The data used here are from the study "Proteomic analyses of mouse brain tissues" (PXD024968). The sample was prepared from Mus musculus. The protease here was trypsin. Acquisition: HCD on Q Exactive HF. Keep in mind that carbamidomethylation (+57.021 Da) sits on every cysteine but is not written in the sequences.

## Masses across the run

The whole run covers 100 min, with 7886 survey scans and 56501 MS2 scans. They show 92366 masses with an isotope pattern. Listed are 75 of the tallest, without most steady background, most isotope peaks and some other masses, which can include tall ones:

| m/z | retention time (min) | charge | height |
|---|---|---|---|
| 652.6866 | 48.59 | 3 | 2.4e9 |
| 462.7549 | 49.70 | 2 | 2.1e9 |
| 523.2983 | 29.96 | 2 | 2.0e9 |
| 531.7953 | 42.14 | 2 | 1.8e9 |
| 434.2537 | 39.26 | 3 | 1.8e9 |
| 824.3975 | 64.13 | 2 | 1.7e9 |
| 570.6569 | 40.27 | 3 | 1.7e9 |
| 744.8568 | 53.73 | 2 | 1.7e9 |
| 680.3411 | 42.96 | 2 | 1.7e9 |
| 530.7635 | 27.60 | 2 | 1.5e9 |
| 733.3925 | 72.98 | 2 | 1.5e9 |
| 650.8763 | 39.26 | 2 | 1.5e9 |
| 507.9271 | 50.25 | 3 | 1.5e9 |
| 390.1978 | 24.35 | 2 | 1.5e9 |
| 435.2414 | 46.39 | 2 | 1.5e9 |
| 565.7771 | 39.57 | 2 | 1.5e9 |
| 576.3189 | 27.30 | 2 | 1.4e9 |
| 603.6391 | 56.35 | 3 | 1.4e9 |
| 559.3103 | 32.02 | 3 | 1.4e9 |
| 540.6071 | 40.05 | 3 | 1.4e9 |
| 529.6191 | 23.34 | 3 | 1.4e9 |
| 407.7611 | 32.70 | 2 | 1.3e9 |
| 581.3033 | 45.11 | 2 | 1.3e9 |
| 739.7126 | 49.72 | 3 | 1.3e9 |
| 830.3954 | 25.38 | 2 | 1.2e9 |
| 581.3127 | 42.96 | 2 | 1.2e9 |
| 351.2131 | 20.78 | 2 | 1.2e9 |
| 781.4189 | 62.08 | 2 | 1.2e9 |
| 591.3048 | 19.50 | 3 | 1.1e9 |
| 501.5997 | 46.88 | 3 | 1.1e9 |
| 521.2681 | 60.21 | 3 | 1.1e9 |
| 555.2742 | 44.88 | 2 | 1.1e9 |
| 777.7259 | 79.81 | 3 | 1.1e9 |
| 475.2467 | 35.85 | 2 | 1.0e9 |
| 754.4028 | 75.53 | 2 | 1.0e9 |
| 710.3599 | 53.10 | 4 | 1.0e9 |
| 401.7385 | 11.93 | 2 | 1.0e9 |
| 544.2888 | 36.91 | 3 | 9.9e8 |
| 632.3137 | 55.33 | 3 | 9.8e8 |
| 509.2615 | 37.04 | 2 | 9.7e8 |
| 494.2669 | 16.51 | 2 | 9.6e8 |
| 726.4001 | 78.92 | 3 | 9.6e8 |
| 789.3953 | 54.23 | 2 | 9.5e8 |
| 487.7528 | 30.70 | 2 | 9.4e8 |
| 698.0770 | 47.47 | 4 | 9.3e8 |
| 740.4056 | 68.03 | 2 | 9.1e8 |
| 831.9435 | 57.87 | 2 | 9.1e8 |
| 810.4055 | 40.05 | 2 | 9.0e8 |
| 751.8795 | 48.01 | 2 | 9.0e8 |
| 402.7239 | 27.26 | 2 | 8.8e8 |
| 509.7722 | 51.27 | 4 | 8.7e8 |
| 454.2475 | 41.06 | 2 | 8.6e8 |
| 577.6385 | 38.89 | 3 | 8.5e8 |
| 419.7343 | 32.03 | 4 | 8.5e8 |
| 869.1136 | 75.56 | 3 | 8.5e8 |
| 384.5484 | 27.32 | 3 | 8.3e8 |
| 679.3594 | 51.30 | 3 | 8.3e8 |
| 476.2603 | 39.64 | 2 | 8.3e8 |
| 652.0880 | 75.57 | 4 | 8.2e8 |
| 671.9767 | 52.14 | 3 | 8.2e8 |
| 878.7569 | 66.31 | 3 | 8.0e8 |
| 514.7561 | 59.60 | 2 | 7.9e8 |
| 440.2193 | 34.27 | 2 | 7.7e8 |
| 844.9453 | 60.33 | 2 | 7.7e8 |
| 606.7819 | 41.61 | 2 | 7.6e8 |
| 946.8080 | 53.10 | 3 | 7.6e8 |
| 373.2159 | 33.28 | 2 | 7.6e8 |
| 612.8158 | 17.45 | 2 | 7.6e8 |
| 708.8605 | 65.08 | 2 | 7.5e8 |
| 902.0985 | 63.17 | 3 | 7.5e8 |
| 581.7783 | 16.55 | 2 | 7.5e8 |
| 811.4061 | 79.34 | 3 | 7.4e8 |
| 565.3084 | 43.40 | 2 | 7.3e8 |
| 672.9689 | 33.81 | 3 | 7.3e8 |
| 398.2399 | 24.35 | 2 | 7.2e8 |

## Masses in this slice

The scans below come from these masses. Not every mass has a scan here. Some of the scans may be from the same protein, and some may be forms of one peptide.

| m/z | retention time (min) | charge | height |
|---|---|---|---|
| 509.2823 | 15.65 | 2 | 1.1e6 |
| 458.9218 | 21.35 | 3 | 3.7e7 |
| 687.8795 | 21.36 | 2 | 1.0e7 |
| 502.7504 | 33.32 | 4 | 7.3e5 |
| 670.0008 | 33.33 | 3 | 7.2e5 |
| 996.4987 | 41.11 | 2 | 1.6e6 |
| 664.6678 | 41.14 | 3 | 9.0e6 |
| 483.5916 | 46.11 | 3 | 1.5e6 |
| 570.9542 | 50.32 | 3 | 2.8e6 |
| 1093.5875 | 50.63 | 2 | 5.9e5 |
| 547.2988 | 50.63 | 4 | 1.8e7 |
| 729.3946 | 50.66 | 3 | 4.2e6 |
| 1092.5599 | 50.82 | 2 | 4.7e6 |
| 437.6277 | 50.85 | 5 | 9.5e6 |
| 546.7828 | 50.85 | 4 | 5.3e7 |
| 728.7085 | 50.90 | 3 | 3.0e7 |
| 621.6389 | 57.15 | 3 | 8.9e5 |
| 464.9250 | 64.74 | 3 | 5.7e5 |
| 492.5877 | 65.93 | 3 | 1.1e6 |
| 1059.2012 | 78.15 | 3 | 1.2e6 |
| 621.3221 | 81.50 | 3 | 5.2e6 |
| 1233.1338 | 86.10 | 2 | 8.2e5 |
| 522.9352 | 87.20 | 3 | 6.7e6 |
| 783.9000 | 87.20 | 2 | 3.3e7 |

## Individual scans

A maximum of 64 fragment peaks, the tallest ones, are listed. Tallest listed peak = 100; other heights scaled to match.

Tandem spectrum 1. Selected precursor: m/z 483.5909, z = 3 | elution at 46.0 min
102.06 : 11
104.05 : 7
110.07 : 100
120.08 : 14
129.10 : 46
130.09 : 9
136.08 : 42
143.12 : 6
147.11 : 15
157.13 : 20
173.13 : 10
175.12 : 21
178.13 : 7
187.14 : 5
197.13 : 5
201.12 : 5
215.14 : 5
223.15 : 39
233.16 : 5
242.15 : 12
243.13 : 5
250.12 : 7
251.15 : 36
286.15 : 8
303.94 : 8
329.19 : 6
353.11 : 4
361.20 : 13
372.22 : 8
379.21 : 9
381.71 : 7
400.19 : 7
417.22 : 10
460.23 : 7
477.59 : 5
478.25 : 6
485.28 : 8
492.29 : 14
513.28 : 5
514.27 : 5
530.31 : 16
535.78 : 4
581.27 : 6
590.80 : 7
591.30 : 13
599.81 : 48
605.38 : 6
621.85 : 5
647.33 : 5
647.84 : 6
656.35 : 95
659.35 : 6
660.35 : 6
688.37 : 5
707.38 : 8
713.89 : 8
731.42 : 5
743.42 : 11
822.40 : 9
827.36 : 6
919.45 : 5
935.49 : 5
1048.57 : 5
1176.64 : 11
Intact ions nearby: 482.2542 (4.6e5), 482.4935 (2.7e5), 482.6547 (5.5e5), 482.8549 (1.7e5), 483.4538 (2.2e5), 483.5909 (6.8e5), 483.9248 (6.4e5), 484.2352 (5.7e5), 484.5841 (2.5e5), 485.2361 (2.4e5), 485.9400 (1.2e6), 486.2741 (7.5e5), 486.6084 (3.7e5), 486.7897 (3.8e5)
What each peak is: nothing assigned
Suggested sequence: unassigned

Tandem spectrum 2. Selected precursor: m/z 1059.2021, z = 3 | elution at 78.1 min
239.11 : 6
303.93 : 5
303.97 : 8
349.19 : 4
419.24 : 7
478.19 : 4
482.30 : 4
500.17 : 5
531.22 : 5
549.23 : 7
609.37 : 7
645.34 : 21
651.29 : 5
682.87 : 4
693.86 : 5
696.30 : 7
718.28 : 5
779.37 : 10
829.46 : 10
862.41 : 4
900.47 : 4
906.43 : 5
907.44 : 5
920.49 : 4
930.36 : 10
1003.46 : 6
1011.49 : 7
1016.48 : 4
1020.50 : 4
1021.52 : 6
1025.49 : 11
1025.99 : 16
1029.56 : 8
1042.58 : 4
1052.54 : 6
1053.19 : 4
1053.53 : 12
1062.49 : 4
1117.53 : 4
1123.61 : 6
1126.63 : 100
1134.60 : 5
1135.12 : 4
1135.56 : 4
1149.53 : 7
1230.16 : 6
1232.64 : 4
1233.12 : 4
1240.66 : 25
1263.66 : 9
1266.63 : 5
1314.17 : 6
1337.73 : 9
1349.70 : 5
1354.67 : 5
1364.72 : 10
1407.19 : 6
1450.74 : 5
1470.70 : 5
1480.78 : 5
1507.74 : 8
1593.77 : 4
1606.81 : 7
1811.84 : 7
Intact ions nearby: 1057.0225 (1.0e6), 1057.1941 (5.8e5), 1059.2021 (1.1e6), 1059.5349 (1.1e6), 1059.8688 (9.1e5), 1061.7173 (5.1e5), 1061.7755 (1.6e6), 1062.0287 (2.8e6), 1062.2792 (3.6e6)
What each peak is:
y3 +LMR 419.24
y5 +PE 645.34
y7 +AI 829.46
y9 +SL 1029.56
y10 +P 1126.63
y12 +TH 1364.72
y12++ 682.87
y20++ 1134.60
y22++ +PD 1240.66
y23++ +F 1314.17
y24++ +A 1349.70
y26++ +FD 1480.78
b4 478.19
b5 +A 549.23
b6 +F 696.30
b10 1135.56
b16 1811.84
b16++ 906.43
b18++ +TH 1025.49
b20++ +PS 1117.53
b5-H2O 531.22
b18-H2O++ 1016.48
precursor-H2O+++ 1053.19
precursor-NH3+++ 1053.53
int. TH 239.11
b18++ M+1 1025.99
Suggested sequence: TNFDAFPDKVAIQLNDTHPSLAIPELMR and a sodium ion in place of a proton (+21.982 Da), position not fixed by the fragments (weak)

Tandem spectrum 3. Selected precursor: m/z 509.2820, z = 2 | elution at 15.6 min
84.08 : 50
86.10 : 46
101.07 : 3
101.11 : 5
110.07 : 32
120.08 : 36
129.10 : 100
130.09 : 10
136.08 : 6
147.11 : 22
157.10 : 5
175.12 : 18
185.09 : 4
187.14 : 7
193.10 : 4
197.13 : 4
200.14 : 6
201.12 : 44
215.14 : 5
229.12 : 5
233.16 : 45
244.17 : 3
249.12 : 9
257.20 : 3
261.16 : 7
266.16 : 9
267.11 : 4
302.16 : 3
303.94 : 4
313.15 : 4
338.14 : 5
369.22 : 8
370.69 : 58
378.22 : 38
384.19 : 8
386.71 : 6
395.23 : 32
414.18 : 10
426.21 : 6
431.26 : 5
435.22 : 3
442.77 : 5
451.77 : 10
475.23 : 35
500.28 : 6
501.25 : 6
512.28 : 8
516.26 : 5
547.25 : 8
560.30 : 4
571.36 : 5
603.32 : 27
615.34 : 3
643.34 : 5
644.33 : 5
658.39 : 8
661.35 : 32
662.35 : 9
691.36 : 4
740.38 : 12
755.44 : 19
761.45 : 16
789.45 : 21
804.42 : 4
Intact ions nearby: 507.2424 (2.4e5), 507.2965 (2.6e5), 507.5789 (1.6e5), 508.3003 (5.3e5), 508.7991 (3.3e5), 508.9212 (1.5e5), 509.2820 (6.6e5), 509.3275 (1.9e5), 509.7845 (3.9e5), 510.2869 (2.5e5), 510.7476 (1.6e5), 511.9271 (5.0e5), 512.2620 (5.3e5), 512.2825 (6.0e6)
What each peak is:
y1 +K 147.11
y4 +NGL 431.26
y5 +E 560.30
y6 +T 661.35
y7 +K 789.45
y7++ 395.23
y8++ +I 451.77
b2 +DI 229.12
y1-H2O 129.10
y1-NH3 130.09
y6-H2O 643.34
y6-NH3 644.33
y7-NH3++ 386.71
y8-H2O++ 442.77
a2 201.12
precursor-H2O++ 500.28
Imm-K-NH3 84.08
Imm-L/I 86.10
Imm-K 101.11
Suggested sequence: DIKTENGLK (very strong)

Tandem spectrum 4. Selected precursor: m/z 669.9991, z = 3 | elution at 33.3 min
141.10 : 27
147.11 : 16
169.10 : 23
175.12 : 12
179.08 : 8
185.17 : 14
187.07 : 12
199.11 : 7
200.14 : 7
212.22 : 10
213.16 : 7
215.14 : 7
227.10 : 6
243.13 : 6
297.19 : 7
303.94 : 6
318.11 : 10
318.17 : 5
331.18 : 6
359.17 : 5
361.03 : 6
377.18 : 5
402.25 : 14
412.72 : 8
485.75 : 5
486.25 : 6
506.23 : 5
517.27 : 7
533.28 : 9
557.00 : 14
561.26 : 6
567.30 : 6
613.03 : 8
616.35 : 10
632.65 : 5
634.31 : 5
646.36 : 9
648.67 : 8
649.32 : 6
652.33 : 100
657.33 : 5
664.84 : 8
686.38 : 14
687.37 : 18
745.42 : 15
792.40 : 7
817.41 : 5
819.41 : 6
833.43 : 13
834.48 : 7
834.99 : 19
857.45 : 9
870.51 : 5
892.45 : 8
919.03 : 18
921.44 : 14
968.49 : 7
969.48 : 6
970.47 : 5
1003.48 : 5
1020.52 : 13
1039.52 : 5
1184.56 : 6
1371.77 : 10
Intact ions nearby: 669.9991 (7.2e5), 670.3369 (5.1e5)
What each peak is:
y1 +R 175.12
y4 +GVA 402.25
y5 +N(deam) 517.27
y6 +V 616.35
y7 +A 687.37
y8++ +H 412.72
y10 +GS 968.49
y11 +A 1039.52
y16++ 817.41
b8 969.48
b11 +AGS 1184.56
a2 200.14
precursor-CH4SO+++ 648.67
Suggested sequence: INM(ox)AHLCIAGSHAVN(deam)GVAR (very strong)

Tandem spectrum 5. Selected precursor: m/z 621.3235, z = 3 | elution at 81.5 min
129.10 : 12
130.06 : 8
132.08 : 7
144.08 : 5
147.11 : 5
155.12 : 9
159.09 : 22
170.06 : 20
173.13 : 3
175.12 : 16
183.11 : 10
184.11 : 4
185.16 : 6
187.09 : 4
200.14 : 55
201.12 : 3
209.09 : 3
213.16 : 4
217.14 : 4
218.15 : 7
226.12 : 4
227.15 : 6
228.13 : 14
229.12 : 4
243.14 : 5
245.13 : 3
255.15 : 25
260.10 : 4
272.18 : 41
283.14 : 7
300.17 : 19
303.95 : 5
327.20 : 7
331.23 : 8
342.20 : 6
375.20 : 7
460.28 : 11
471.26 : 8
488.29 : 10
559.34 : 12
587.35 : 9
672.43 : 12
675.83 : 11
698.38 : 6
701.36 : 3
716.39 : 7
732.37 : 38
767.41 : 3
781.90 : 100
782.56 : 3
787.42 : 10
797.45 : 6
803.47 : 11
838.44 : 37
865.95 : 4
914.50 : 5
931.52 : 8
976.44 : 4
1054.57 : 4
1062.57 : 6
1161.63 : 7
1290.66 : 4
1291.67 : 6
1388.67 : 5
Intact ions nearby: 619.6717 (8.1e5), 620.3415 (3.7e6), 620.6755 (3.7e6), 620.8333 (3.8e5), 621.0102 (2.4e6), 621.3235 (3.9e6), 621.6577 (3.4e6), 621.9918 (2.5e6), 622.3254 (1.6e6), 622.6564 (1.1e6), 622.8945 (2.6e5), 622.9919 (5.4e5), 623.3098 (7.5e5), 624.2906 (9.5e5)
What each peak is: nothing assigned
Suggested sequence: no peptide assigned

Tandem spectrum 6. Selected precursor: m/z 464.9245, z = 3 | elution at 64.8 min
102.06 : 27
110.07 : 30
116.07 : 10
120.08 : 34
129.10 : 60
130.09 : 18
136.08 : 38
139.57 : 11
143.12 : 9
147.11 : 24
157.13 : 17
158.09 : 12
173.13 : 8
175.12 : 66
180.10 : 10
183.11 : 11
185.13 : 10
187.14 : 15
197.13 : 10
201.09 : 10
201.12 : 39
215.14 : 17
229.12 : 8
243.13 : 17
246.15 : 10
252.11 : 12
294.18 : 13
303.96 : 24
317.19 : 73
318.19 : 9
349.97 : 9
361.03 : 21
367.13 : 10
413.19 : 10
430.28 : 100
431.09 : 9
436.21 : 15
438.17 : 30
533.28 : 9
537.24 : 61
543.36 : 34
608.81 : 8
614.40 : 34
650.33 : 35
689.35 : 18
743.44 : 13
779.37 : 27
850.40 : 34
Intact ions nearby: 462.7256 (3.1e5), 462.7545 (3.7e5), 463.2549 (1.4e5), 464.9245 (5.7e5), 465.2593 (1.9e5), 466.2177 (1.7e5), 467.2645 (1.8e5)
What each peak is:
y1 +R 175.12
y2 +A 246.15
y3 +A 317.19
y4 +L 430.28
y5 +L 543.36
y6 +A 614.40
y7 +E 743.44
b2 +NH 252.11
b3 +D 367.13
b4 +A 438.17
b5 +V 537.24
b6 +L 650.33
b7 +E 779.37
b8 +A 850.40
y1-NH3 158.09
int. AL-CO 157.13
int. AL 185.13
int. EA 201.09
int. LE-CO 215.14
int. LE 243.13
Imm-E 102.06
Imm-H 110.07
Suggested sequence: NHDAVLEALLAAR (very strong)

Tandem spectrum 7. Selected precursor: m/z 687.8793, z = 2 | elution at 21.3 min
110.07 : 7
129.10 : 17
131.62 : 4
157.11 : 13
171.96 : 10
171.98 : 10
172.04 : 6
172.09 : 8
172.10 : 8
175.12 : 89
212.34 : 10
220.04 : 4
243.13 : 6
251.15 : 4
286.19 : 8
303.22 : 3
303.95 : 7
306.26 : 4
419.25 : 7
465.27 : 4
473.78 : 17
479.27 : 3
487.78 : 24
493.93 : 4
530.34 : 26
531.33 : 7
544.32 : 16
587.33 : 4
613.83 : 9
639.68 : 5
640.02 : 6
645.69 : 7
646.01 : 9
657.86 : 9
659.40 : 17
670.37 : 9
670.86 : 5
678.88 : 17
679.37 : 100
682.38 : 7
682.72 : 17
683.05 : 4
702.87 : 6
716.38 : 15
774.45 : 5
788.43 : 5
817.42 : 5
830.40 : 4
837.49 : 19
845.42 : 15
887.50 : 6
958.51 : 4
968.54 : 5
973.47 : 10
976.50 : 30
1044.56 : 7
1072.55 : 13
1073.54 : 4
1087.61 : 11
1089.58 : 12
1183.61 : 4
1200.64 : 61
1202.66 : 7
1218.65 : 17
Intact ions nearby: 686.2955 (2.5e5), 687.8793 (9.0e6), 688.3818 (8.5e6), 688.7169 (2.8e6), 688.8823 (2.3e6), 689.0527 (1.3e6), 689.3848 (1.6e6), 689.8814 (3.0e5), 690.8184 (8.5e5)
What each peak is:
y1 +R 175.12
y2 +K 303.22
y5 +GAV 530.34
y7 +EE 788.43
y8 +V 887.50
y10 +SL 1087.61
y11 +M 1218.65
b5 587.33
b6 +E 716.38
b7 +E 845.42
b9 +GA 973.47
b10 +V 1072.55
b11 +K 1200.64
y1-H2O 157.11
y2-NH3 286.19
b11-NH3 1183.61
a7 817.42
precursor-H2O++ 678.88
precursor-NH3++ 679.37
Suggested sequence: RMSLVEEGAVKR (very strong)

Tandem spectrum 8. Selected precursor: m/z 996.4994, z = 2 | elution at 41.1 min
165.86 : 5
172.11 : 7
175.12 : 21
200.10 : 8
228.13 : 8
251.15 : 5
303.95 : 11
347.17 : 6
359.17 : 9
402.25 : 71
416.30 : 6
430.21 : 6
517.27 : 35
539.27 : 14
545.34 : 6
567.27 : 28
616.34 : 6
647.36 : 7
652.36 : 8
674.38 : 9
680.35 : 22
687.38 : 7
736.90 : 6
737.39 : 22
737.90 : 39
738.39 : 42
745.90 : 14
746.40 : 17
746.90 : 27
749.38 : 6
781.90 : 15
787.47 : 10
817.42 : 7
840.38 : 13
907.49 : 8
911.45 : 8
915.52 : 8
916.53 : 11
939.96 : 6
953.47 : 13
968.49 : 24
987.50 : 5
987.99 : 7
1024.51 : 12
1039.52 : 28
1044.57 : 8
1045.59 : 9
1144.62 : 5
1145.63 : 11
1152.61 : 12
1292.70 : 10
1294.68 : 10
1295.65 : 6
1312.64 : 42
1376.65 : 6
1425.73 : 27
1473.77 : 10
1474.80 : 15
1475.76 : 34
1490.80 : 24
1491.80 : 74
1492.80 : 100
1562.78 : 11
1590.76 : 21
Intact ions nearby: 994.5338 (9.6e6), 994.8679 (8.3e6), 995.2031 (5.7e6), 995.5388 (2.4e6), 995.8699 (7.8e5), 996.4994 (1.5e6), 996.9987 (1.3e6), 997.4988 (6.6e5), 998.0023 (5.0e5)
Relative to scan 4, the neutral mass is about 15.99 Da lighter. Shared peaks include scan 4's y1, y4, y5, y6, y7, y10, y11 and y16++. Shifted by that mass: that scan's b8 to 953.47.
What each peak is:
y1 +R 175.12
y4 +GVA 402.25
y5 +N(deam) 517.27
y6 +V 616.34
y7 +A 687.38
y10 +GSH 968.49
y11 +A 1039.52
y12 +I 1152.61
y13 +C 1312.64
y14 +L 1425.73
y15 +H 1562.78
y15++ 781.90
y16++ +A 817.42
y18++ +NM 939.96
b2 +IN 228.13
b3 +M 359.17
b4 +A 430.21
b5 +H 567.27
b6 +L 680.35
b7 +C 840.38
b8 +I 953.47
b9 +A 1024.51
b13 1376.65
b15 +VN(deam) 1590.76
a5 539.27
a6 652.36
precursor-H2O++ 987.50
precursor-NH3++ 987.99
int. HL 251.15
Suggested sequence: INMAHLCIAGSHAVN(deam)GVAR (very strong)

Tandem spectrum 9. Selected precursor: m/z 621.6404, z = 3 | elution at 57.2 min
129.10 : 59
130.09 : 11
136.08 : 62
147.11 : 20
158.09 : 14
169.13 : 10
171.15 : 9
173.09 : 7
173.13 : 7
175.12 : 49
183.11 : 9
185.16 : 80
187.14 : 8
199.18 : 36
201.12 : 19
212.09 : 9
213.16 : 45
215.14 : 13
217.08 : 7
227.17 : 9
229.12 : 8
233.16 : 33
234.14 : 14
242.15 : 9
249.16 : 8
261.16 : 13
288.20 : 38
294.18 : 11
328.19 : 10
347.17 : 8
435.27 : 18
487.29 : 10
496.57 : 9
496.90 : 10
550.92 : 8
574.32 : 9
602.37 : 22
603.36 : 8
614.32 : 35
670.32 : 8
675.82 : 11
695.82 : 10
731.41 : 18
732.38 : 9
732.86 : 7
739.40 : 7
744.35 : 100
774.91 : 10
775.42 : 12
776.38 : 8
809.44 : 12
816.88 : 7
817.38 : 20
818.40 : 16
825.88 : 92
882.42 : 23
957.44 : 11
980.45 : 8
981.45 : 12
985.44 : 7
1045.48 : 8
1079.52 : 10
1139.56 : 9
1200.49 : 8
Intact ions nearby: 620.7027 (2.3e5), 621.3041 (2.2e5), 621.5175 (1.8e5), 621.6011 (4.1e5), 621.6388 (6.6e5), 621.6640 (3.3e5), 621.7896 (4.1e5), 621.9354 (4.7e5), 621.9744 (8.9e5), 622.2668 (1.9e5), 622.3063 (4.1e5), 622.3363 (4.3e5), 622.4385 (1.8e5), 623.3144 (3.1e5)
What each peak is:
y1 +R 175.12
y2 +L 288.20
y5 +GKE 602.37
y6 +E 731.41
y11++ 695.82
y12++ +P 744.35
y12+++ 496.57
y13++ +Y 825.88
y13+++ 550.92
y14++ +L 882.42
b2 +VL 213.16
b8 985.44
y1-NH3 158.09
y13-H2O++ 816.88
a2 185.16
a8 957.44
Imm-Y 136.08
y12+++ M+1 496.90
Suggested sequence: VLYPNDNFFEGKELR with a sodium ion in place of a proton (+21.982 Da); the site is not settled (strong)

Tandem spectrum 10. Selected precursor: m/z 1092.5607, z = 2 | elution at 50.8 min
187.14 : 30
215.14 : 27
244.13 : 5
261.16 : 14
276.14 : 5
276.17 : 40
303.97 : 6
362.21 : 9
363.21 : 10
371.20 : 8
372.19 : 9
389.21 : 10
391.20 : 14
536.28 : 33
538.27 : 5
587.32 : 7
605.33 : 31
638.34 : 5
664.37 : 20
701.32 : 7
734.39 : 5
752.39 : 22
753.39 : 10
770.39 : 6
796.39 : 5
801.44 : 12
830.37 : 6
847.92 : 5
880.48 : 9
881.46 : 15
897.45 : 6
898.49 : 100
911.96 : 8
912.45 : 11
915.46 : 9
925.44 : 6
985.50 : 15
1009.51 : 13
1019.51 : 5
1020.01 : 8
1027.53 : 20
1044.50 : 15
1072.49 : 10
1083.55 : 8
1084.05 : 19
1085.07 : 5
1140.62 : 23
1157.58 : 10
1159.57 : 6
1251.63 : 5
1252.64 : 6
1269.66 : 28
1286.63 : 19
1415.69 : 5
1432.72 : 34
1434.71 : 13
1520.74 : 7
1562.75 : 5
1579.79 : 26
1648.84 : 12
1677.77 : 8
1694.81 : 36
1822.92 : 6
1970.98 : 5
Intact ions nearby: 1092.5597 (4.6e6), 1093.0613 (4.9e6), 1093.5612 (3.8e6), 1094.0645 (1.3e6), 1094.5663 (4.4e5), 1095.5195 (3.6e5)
What each peak is:
y2 +NK 261.16
y3 +Q 389.21
y4 +F 536.28
y5 +K 664.37
y6 +H 801.44
y7 +P 898.49
y8 +E 1027.53
y9 +L 1140.62
y10 +E 1269.66
y11 +Y 1432.72
y12 +F 1579.79
y13 +D 1694.81
y13++ 847.92
y14 +K 1822.92
y14++ 911.96
y15++ +F 985.50
b2 +TI 215.14
b3 +F 362.21
b5 +KD 605.33
b6 +F 752.39
b7 +Y 915.46
b8 +E 1044.50
b9 +L 1157.58
b10 +E 1286.63
b12 +PH 1520.74
b13 +K 1648.84
b16++ +FQN 1019.51
y2-NH3 244.13
y3-H2O 371.20
y3-NH3 372.19
y7-NH3 881.46
y8-H2O 1009.51
y10-H2O 1251.63
y10-NH3 1252.64
y11-NH3 1415.69
y12-NH3 1562.75
y13-NH3 1677.77
b5-H2O 587.32
b6-H2O 734.39
b7-H2O 897.45
a2 187.14
precursor-H2O++ 1083.55
precursor-NH3++ 1084.05
int. FQ 276.14
int. FK 276.17
int. PHK 363.21
int. FKD 391.20
int. PHKFQ 638.34
b16++ M+1 1020.01
Suggested sequence: TIFKDFYELEPHKFQNK (very strong)

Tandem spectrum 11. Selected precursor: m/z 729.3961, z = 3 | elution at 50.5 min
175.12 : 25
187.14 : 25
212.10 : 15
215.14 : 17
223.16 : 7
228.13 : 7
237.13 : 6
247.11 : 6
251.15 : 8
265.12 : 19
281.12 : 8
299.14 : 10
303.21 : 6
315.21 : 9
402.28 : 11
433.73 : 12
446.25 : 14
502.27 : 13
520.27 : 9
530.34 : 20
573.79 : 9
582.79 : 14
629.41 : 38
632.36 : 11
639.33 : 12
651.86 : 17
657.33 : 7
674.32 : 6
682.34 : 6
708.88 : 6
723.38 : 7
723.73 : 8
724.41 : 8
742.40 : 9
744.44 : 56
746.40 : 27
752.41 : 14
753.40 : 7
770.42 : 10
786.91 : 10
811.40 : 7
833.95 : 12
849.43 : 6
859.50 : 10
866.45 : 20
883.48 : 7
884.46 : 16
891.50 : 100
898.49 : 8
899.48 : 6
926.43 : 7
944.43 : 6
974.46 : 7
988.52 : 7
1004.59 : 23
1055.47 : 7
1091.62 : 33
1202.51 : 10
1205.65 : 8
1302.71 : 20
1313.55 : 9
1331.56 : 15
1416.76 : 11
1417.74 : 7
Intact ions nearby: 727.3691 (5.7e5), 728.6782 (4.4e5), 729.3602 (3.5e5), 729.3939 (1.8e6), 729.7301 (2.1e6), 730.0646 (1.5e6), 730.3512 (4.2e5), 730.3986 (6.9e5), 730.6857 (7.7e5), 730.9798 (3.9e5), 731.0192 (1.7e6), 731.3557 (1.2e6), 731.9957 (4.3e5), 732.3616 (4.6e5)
What each peak is:
y1 +R 175.12
y2 +K 303.21
y3 +V 402.28
y4 +Q 530.34
y5 +V 629.41
y5++ 315.21
y6 +D 744.44
y7 +F 891.50
y7++ 446.25
y8 +L 1004.59
y9 +S 1091.62
y10 +N 1205.65
y11 +P 1302.71
y11++ 651.86
y12 +N 1416.76
y12++ 708.88
y14++ +HI 833.95
y15++ +V 883.48
b4 520.27
b5 +H 657.33
b6 +I 770.42
b7 +N 884.46
b4-H2O 502.27
b5-H2O 639.33
b6-H2O 752.41
b7-H2O 866.45
b7-H2O++ 433.73
b10-H2O++ 582.79
a2 265.12
precursor-NH3+++ 723.73
int. NP 212.10
int. HI-CO 223.16
int. IN 228.13
int. VH 237.13
int. HI 251.15
int. PNS-H2O 281.12
int. PNS 299.14
Suggested sequence: EYKVHINPNSLFDVQVKR (very strong)

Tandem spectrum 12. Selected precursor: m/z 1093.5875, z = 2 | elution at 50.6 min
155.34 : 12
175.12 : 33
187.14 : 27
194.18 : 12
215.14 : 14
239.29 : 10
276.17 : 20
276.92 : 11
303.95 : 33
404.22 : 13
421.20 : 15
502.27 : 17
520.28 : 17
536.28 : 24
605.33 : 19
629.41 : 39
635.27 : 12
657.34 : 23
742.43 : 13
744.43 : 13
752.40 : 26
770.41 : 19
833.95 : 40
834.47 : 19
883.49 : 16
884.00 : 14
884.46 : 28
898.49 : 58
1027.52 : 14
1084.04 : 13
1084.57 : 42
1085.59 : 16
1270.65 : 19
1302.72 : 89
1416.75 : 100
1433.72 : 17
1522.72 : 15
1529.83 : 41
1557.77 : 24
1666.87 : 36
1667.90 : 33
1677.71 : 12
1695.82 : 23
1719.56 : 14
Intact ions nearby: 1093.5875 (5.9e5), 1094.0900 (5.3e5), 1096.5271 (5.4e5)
Same neutral mass as scan 11, at another charge and at about the same time. The peaks in common include that scan's b7, y1, y5, y6, y11, y12, y14++ and y15++.
What each peak is:
y1 +R 175.12
y5 629.41
y6 +D 744.43
y11 1302.72
y12 +N 1416.75
y13 +I 1529.83
y14 +H 1666.87
y14++ 833.95
y15++ +V 883.49
b3 +EYK 421.20
b4 +V 520.28
b5 +H 657.34
b6 +I 770.41
b7 +N 884.46
b13 1557.77
b4-H2O 502.27
b6-H2O 752.40
a6 742.43
precursor-H2O++ 1084.57
Suggested sequence: EYKVHINPNSLFDVQVKR (strong)
Another precursor seems to contribute: TIFKDFYELEPHKFQNK [z=2] - b2 215.14, y4 536.28, b5 605.33, y7 898.49, y8 1027.52

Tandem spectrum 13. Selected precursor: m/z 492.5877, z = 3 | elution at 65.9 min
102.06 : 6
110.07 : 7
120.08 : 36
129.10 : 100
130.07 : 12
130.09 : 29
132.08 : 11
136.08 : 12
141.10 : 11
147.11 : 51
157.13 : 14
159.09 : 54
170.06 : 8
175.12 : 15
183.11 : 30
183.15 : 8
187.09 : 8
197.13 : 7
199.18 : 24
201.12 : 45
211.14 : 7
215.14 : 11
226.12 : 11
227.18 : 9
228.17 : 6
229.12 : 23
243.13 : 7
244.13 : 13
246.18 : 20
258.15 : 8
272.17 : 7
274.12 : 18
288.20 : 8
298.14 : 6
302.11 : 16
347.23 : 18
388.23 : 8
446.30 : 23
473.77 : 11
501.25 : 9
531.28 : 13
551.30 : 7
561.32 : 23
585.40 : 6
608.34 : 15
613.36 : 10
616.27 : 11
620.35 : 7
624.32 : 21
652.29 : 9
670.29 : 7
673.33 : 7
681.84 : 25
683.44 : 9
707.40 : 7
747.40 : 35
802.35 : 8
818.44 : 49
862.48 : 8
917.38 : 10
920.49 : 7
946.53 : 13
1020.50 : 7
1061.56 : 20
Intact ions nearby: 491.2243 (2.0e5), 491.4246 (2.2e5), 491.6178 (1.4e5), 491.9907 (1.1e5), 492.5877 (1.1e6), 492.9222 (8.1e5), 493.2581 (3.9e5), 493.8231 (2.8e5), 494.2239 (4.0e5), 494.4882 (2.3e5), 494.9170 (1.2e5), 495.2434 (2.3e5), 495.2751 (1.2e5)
What each peak is:
y1 +K 147.11
y2 +V 246.18
y3 +T 347.23
y4 +V 446.30
y5 +D 561.32
y6 +W 747.40
y7 +A 818.44
y8 +K 946.53
y8++ 473.77
y9 +D 1061.56
y9++ 531.28
y10++ +W 624.32
y11++ +D 681.84
b2 +LD 229.12
y1-H2O 129.10
y1-NH3 130.09
y2-H2O 228.17
y4-NH3++ 215.14
a2 201.12
int. DK 244.13
int. DW-CO 274.12
int. DW 302.11
int. WDKA 501.25
Imm-W 159.09
Suggested sequence: LDWDKAWDVTVK (very strong)

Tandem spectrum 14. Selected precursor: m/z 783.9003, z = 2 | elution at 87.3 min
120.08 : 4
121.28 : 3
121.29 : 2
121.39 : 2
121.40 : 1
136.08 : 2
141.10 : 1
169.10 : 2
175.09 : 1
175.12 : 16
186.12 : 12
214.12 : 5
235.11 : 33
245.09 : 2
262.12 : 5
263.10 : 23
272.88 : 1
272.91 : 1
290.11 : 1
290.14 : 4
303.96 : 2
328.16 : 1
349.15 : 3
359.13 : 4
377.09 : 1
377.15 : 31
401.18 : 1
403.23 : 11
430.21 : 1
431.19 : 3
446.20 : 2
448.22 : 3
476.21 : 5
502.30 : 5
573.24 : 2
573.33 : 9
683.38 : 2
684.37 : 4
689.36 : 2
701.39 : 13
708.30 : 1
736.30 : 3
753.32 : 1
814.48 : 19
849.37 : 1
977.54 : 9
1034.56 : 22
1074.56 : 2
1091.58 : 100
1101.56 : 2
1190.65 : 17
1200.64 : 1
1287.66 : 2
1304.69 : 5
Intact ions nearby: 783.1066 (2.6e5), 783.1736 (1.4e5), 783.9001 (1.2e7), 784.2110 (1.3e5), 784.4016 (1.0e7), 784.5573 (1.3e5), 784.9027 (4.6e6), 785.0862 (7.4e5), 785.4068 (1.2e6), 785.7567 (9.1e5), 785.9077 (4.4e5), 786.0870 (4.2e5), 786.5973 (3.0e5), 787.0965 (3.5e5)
What each peak is:
y1 +R 175.12
y2 +D 290.14
y3 +L 403.23
y4 +V 502.30
y5 +A 573.33
y6 +Q 701.39
y7 +I 814.48
y8 +Y 977.54
y9 +G 1034.56
y10 +G 1091.58
y11 +V 1190.65
y12 +N 1304.69
b2 +DF 263.10
b3 +N 377.15
b4 +V 476.21
b7 +GGY 753.32
y6-H2O 683.38
y6-NH3 684.37
y10-NH3 1074.56
y12-NH3 1287.66
b2-H2O 245.09
b3-H2O 359.13
b7-NH3 736.30
b8-NH3 849.37
a2 235.11
a3 349.15
a4 448.22
int. NV-CO 186.12
int. NV 214.12
int. FN 262.12
int. NVGG 328.16
Imm-F 120.08
Imm-Y 136.08
Suggested sequence: DFNVGGYIQAVLDR (very strong)

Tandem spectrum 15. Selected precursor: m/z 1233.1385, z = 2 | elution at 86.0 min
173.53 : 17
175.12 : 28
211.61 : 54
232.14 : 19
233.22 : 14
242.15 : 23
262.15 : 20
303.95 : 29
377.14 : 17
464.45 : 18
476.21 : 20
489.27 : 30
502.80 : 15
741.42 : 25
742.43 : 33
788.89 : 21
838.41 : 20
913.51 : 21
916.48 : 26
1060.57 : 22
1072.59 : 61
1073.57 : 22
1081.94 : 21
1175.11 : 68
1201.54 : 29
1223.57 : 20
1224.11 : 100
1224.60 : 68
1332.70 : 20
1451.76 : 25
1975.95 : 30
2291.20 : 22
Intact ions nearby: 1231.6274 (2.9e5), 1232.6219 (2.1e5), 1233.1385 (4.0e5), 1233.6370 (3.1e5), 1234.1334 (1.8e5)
What each peak is:
y1 +R 175.12
y2 +S 262.15
y4 +NI 489.27
y8 916.48
y9 +R 1072.59
y21++ 1175.11
b3 +DFN 377.14
b4 +V 476.21
precursor-NH3++ 1224.11
Suggested sequence: DFNVGGYIQAVLDRNLAENISR isolated at M+1 (strong)

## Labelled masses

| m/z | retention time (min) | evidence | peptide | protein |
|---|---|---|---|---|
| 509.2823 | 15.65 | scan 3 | DIKTENGLK | Mug1 (or a close relative) |
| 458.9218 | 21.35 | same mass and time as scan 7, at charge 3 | RMSLVEEGAVKR | Pygm |
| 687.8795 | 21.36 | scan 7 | RMSLVEEGAVKR | Pygm |
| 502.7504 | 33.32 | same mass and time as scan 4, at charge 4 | INM(ox)AHLCIAGSHAVN(deam)GVAR | Pygm |
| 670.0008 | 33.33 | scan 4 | INM(ox)AHLCIAGSHAVN(deam)GVAR | Pygm |
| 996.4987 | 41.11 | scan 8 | INMAHLCIAGSHAVN(deam)GVAR | Pygm |
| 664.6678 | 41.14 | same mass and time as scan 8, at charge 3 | INMAHLCIAGSHAVN(deam)GVAR | Pygm |
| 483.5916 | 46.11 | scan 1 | no label | - |
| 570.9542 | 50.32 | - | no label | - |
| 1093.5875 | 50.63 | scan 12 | EYKVHINPNSLFDVQVKR | Pygm |
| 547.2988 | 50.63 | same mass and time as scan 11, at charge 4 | EYKVHINPNSLFDVQVKR | Pygm |
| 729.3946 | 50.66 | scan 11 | EYKVHINPNSLFDVQVKR | Pygm |
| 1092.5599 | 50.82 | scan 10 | TIFKDFYELEPHKFQNK | Pygm |
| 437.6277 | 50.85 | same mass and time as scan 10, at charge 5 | TIFKDFYELEPHKFQNK | Pygm |
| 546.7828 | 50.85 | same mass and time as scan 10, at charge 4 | TIFKDFYELEPHKFQNK | Pygm |
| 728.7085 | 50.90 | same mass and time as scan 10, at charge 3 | TIFKDFYELEPHKFQNK | Pygm |
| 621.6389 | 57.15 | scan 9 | VLYPNDNFFEGKELR and a sodium ion in place of a proton (+21.982 Da), position not fixed by the fragments | Pygm (or a close relative) |
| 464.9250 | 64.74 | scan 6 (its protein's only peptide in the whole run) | NHDAVLEALLAAR | Asb2 (rests on one peptide) |
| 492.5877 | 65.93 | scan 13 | LDWDKAWDVTVK | Pygm |
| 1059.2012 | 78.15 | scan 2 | TNFDAFPDKVAIQLNDTHPSLAIPELMR + a sodium ion in place of a proton (+21.982 Da) (site open) (only a guess) | Pygm, if the peptide is right |
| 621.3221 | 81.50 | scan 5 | no label | - |
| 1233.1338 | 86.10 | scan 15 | DFNVGGYIQAVLDRNLAENISR isolated at M+1 | Pygm |
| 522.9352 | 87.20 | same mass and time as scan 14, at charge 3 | DFNVGGYIQAVLDR | Pygm |
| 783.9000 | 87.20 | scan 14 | DFNVGGYIQAVLDR | Pygm |

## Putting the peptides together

- Scans 4, 7, 8, 9, 10, 11, 12, 13, 14 and 15: 8 peptides of Glycogen phosphorylase, muscle form (Pygm, Q9WUB3). These scans cover residues 257-293, 360-371, 428-458, 467-483 and 553-570 of its 842 residues. 1 of the peptides could also come from a close relative. Scan 2 may belong here too.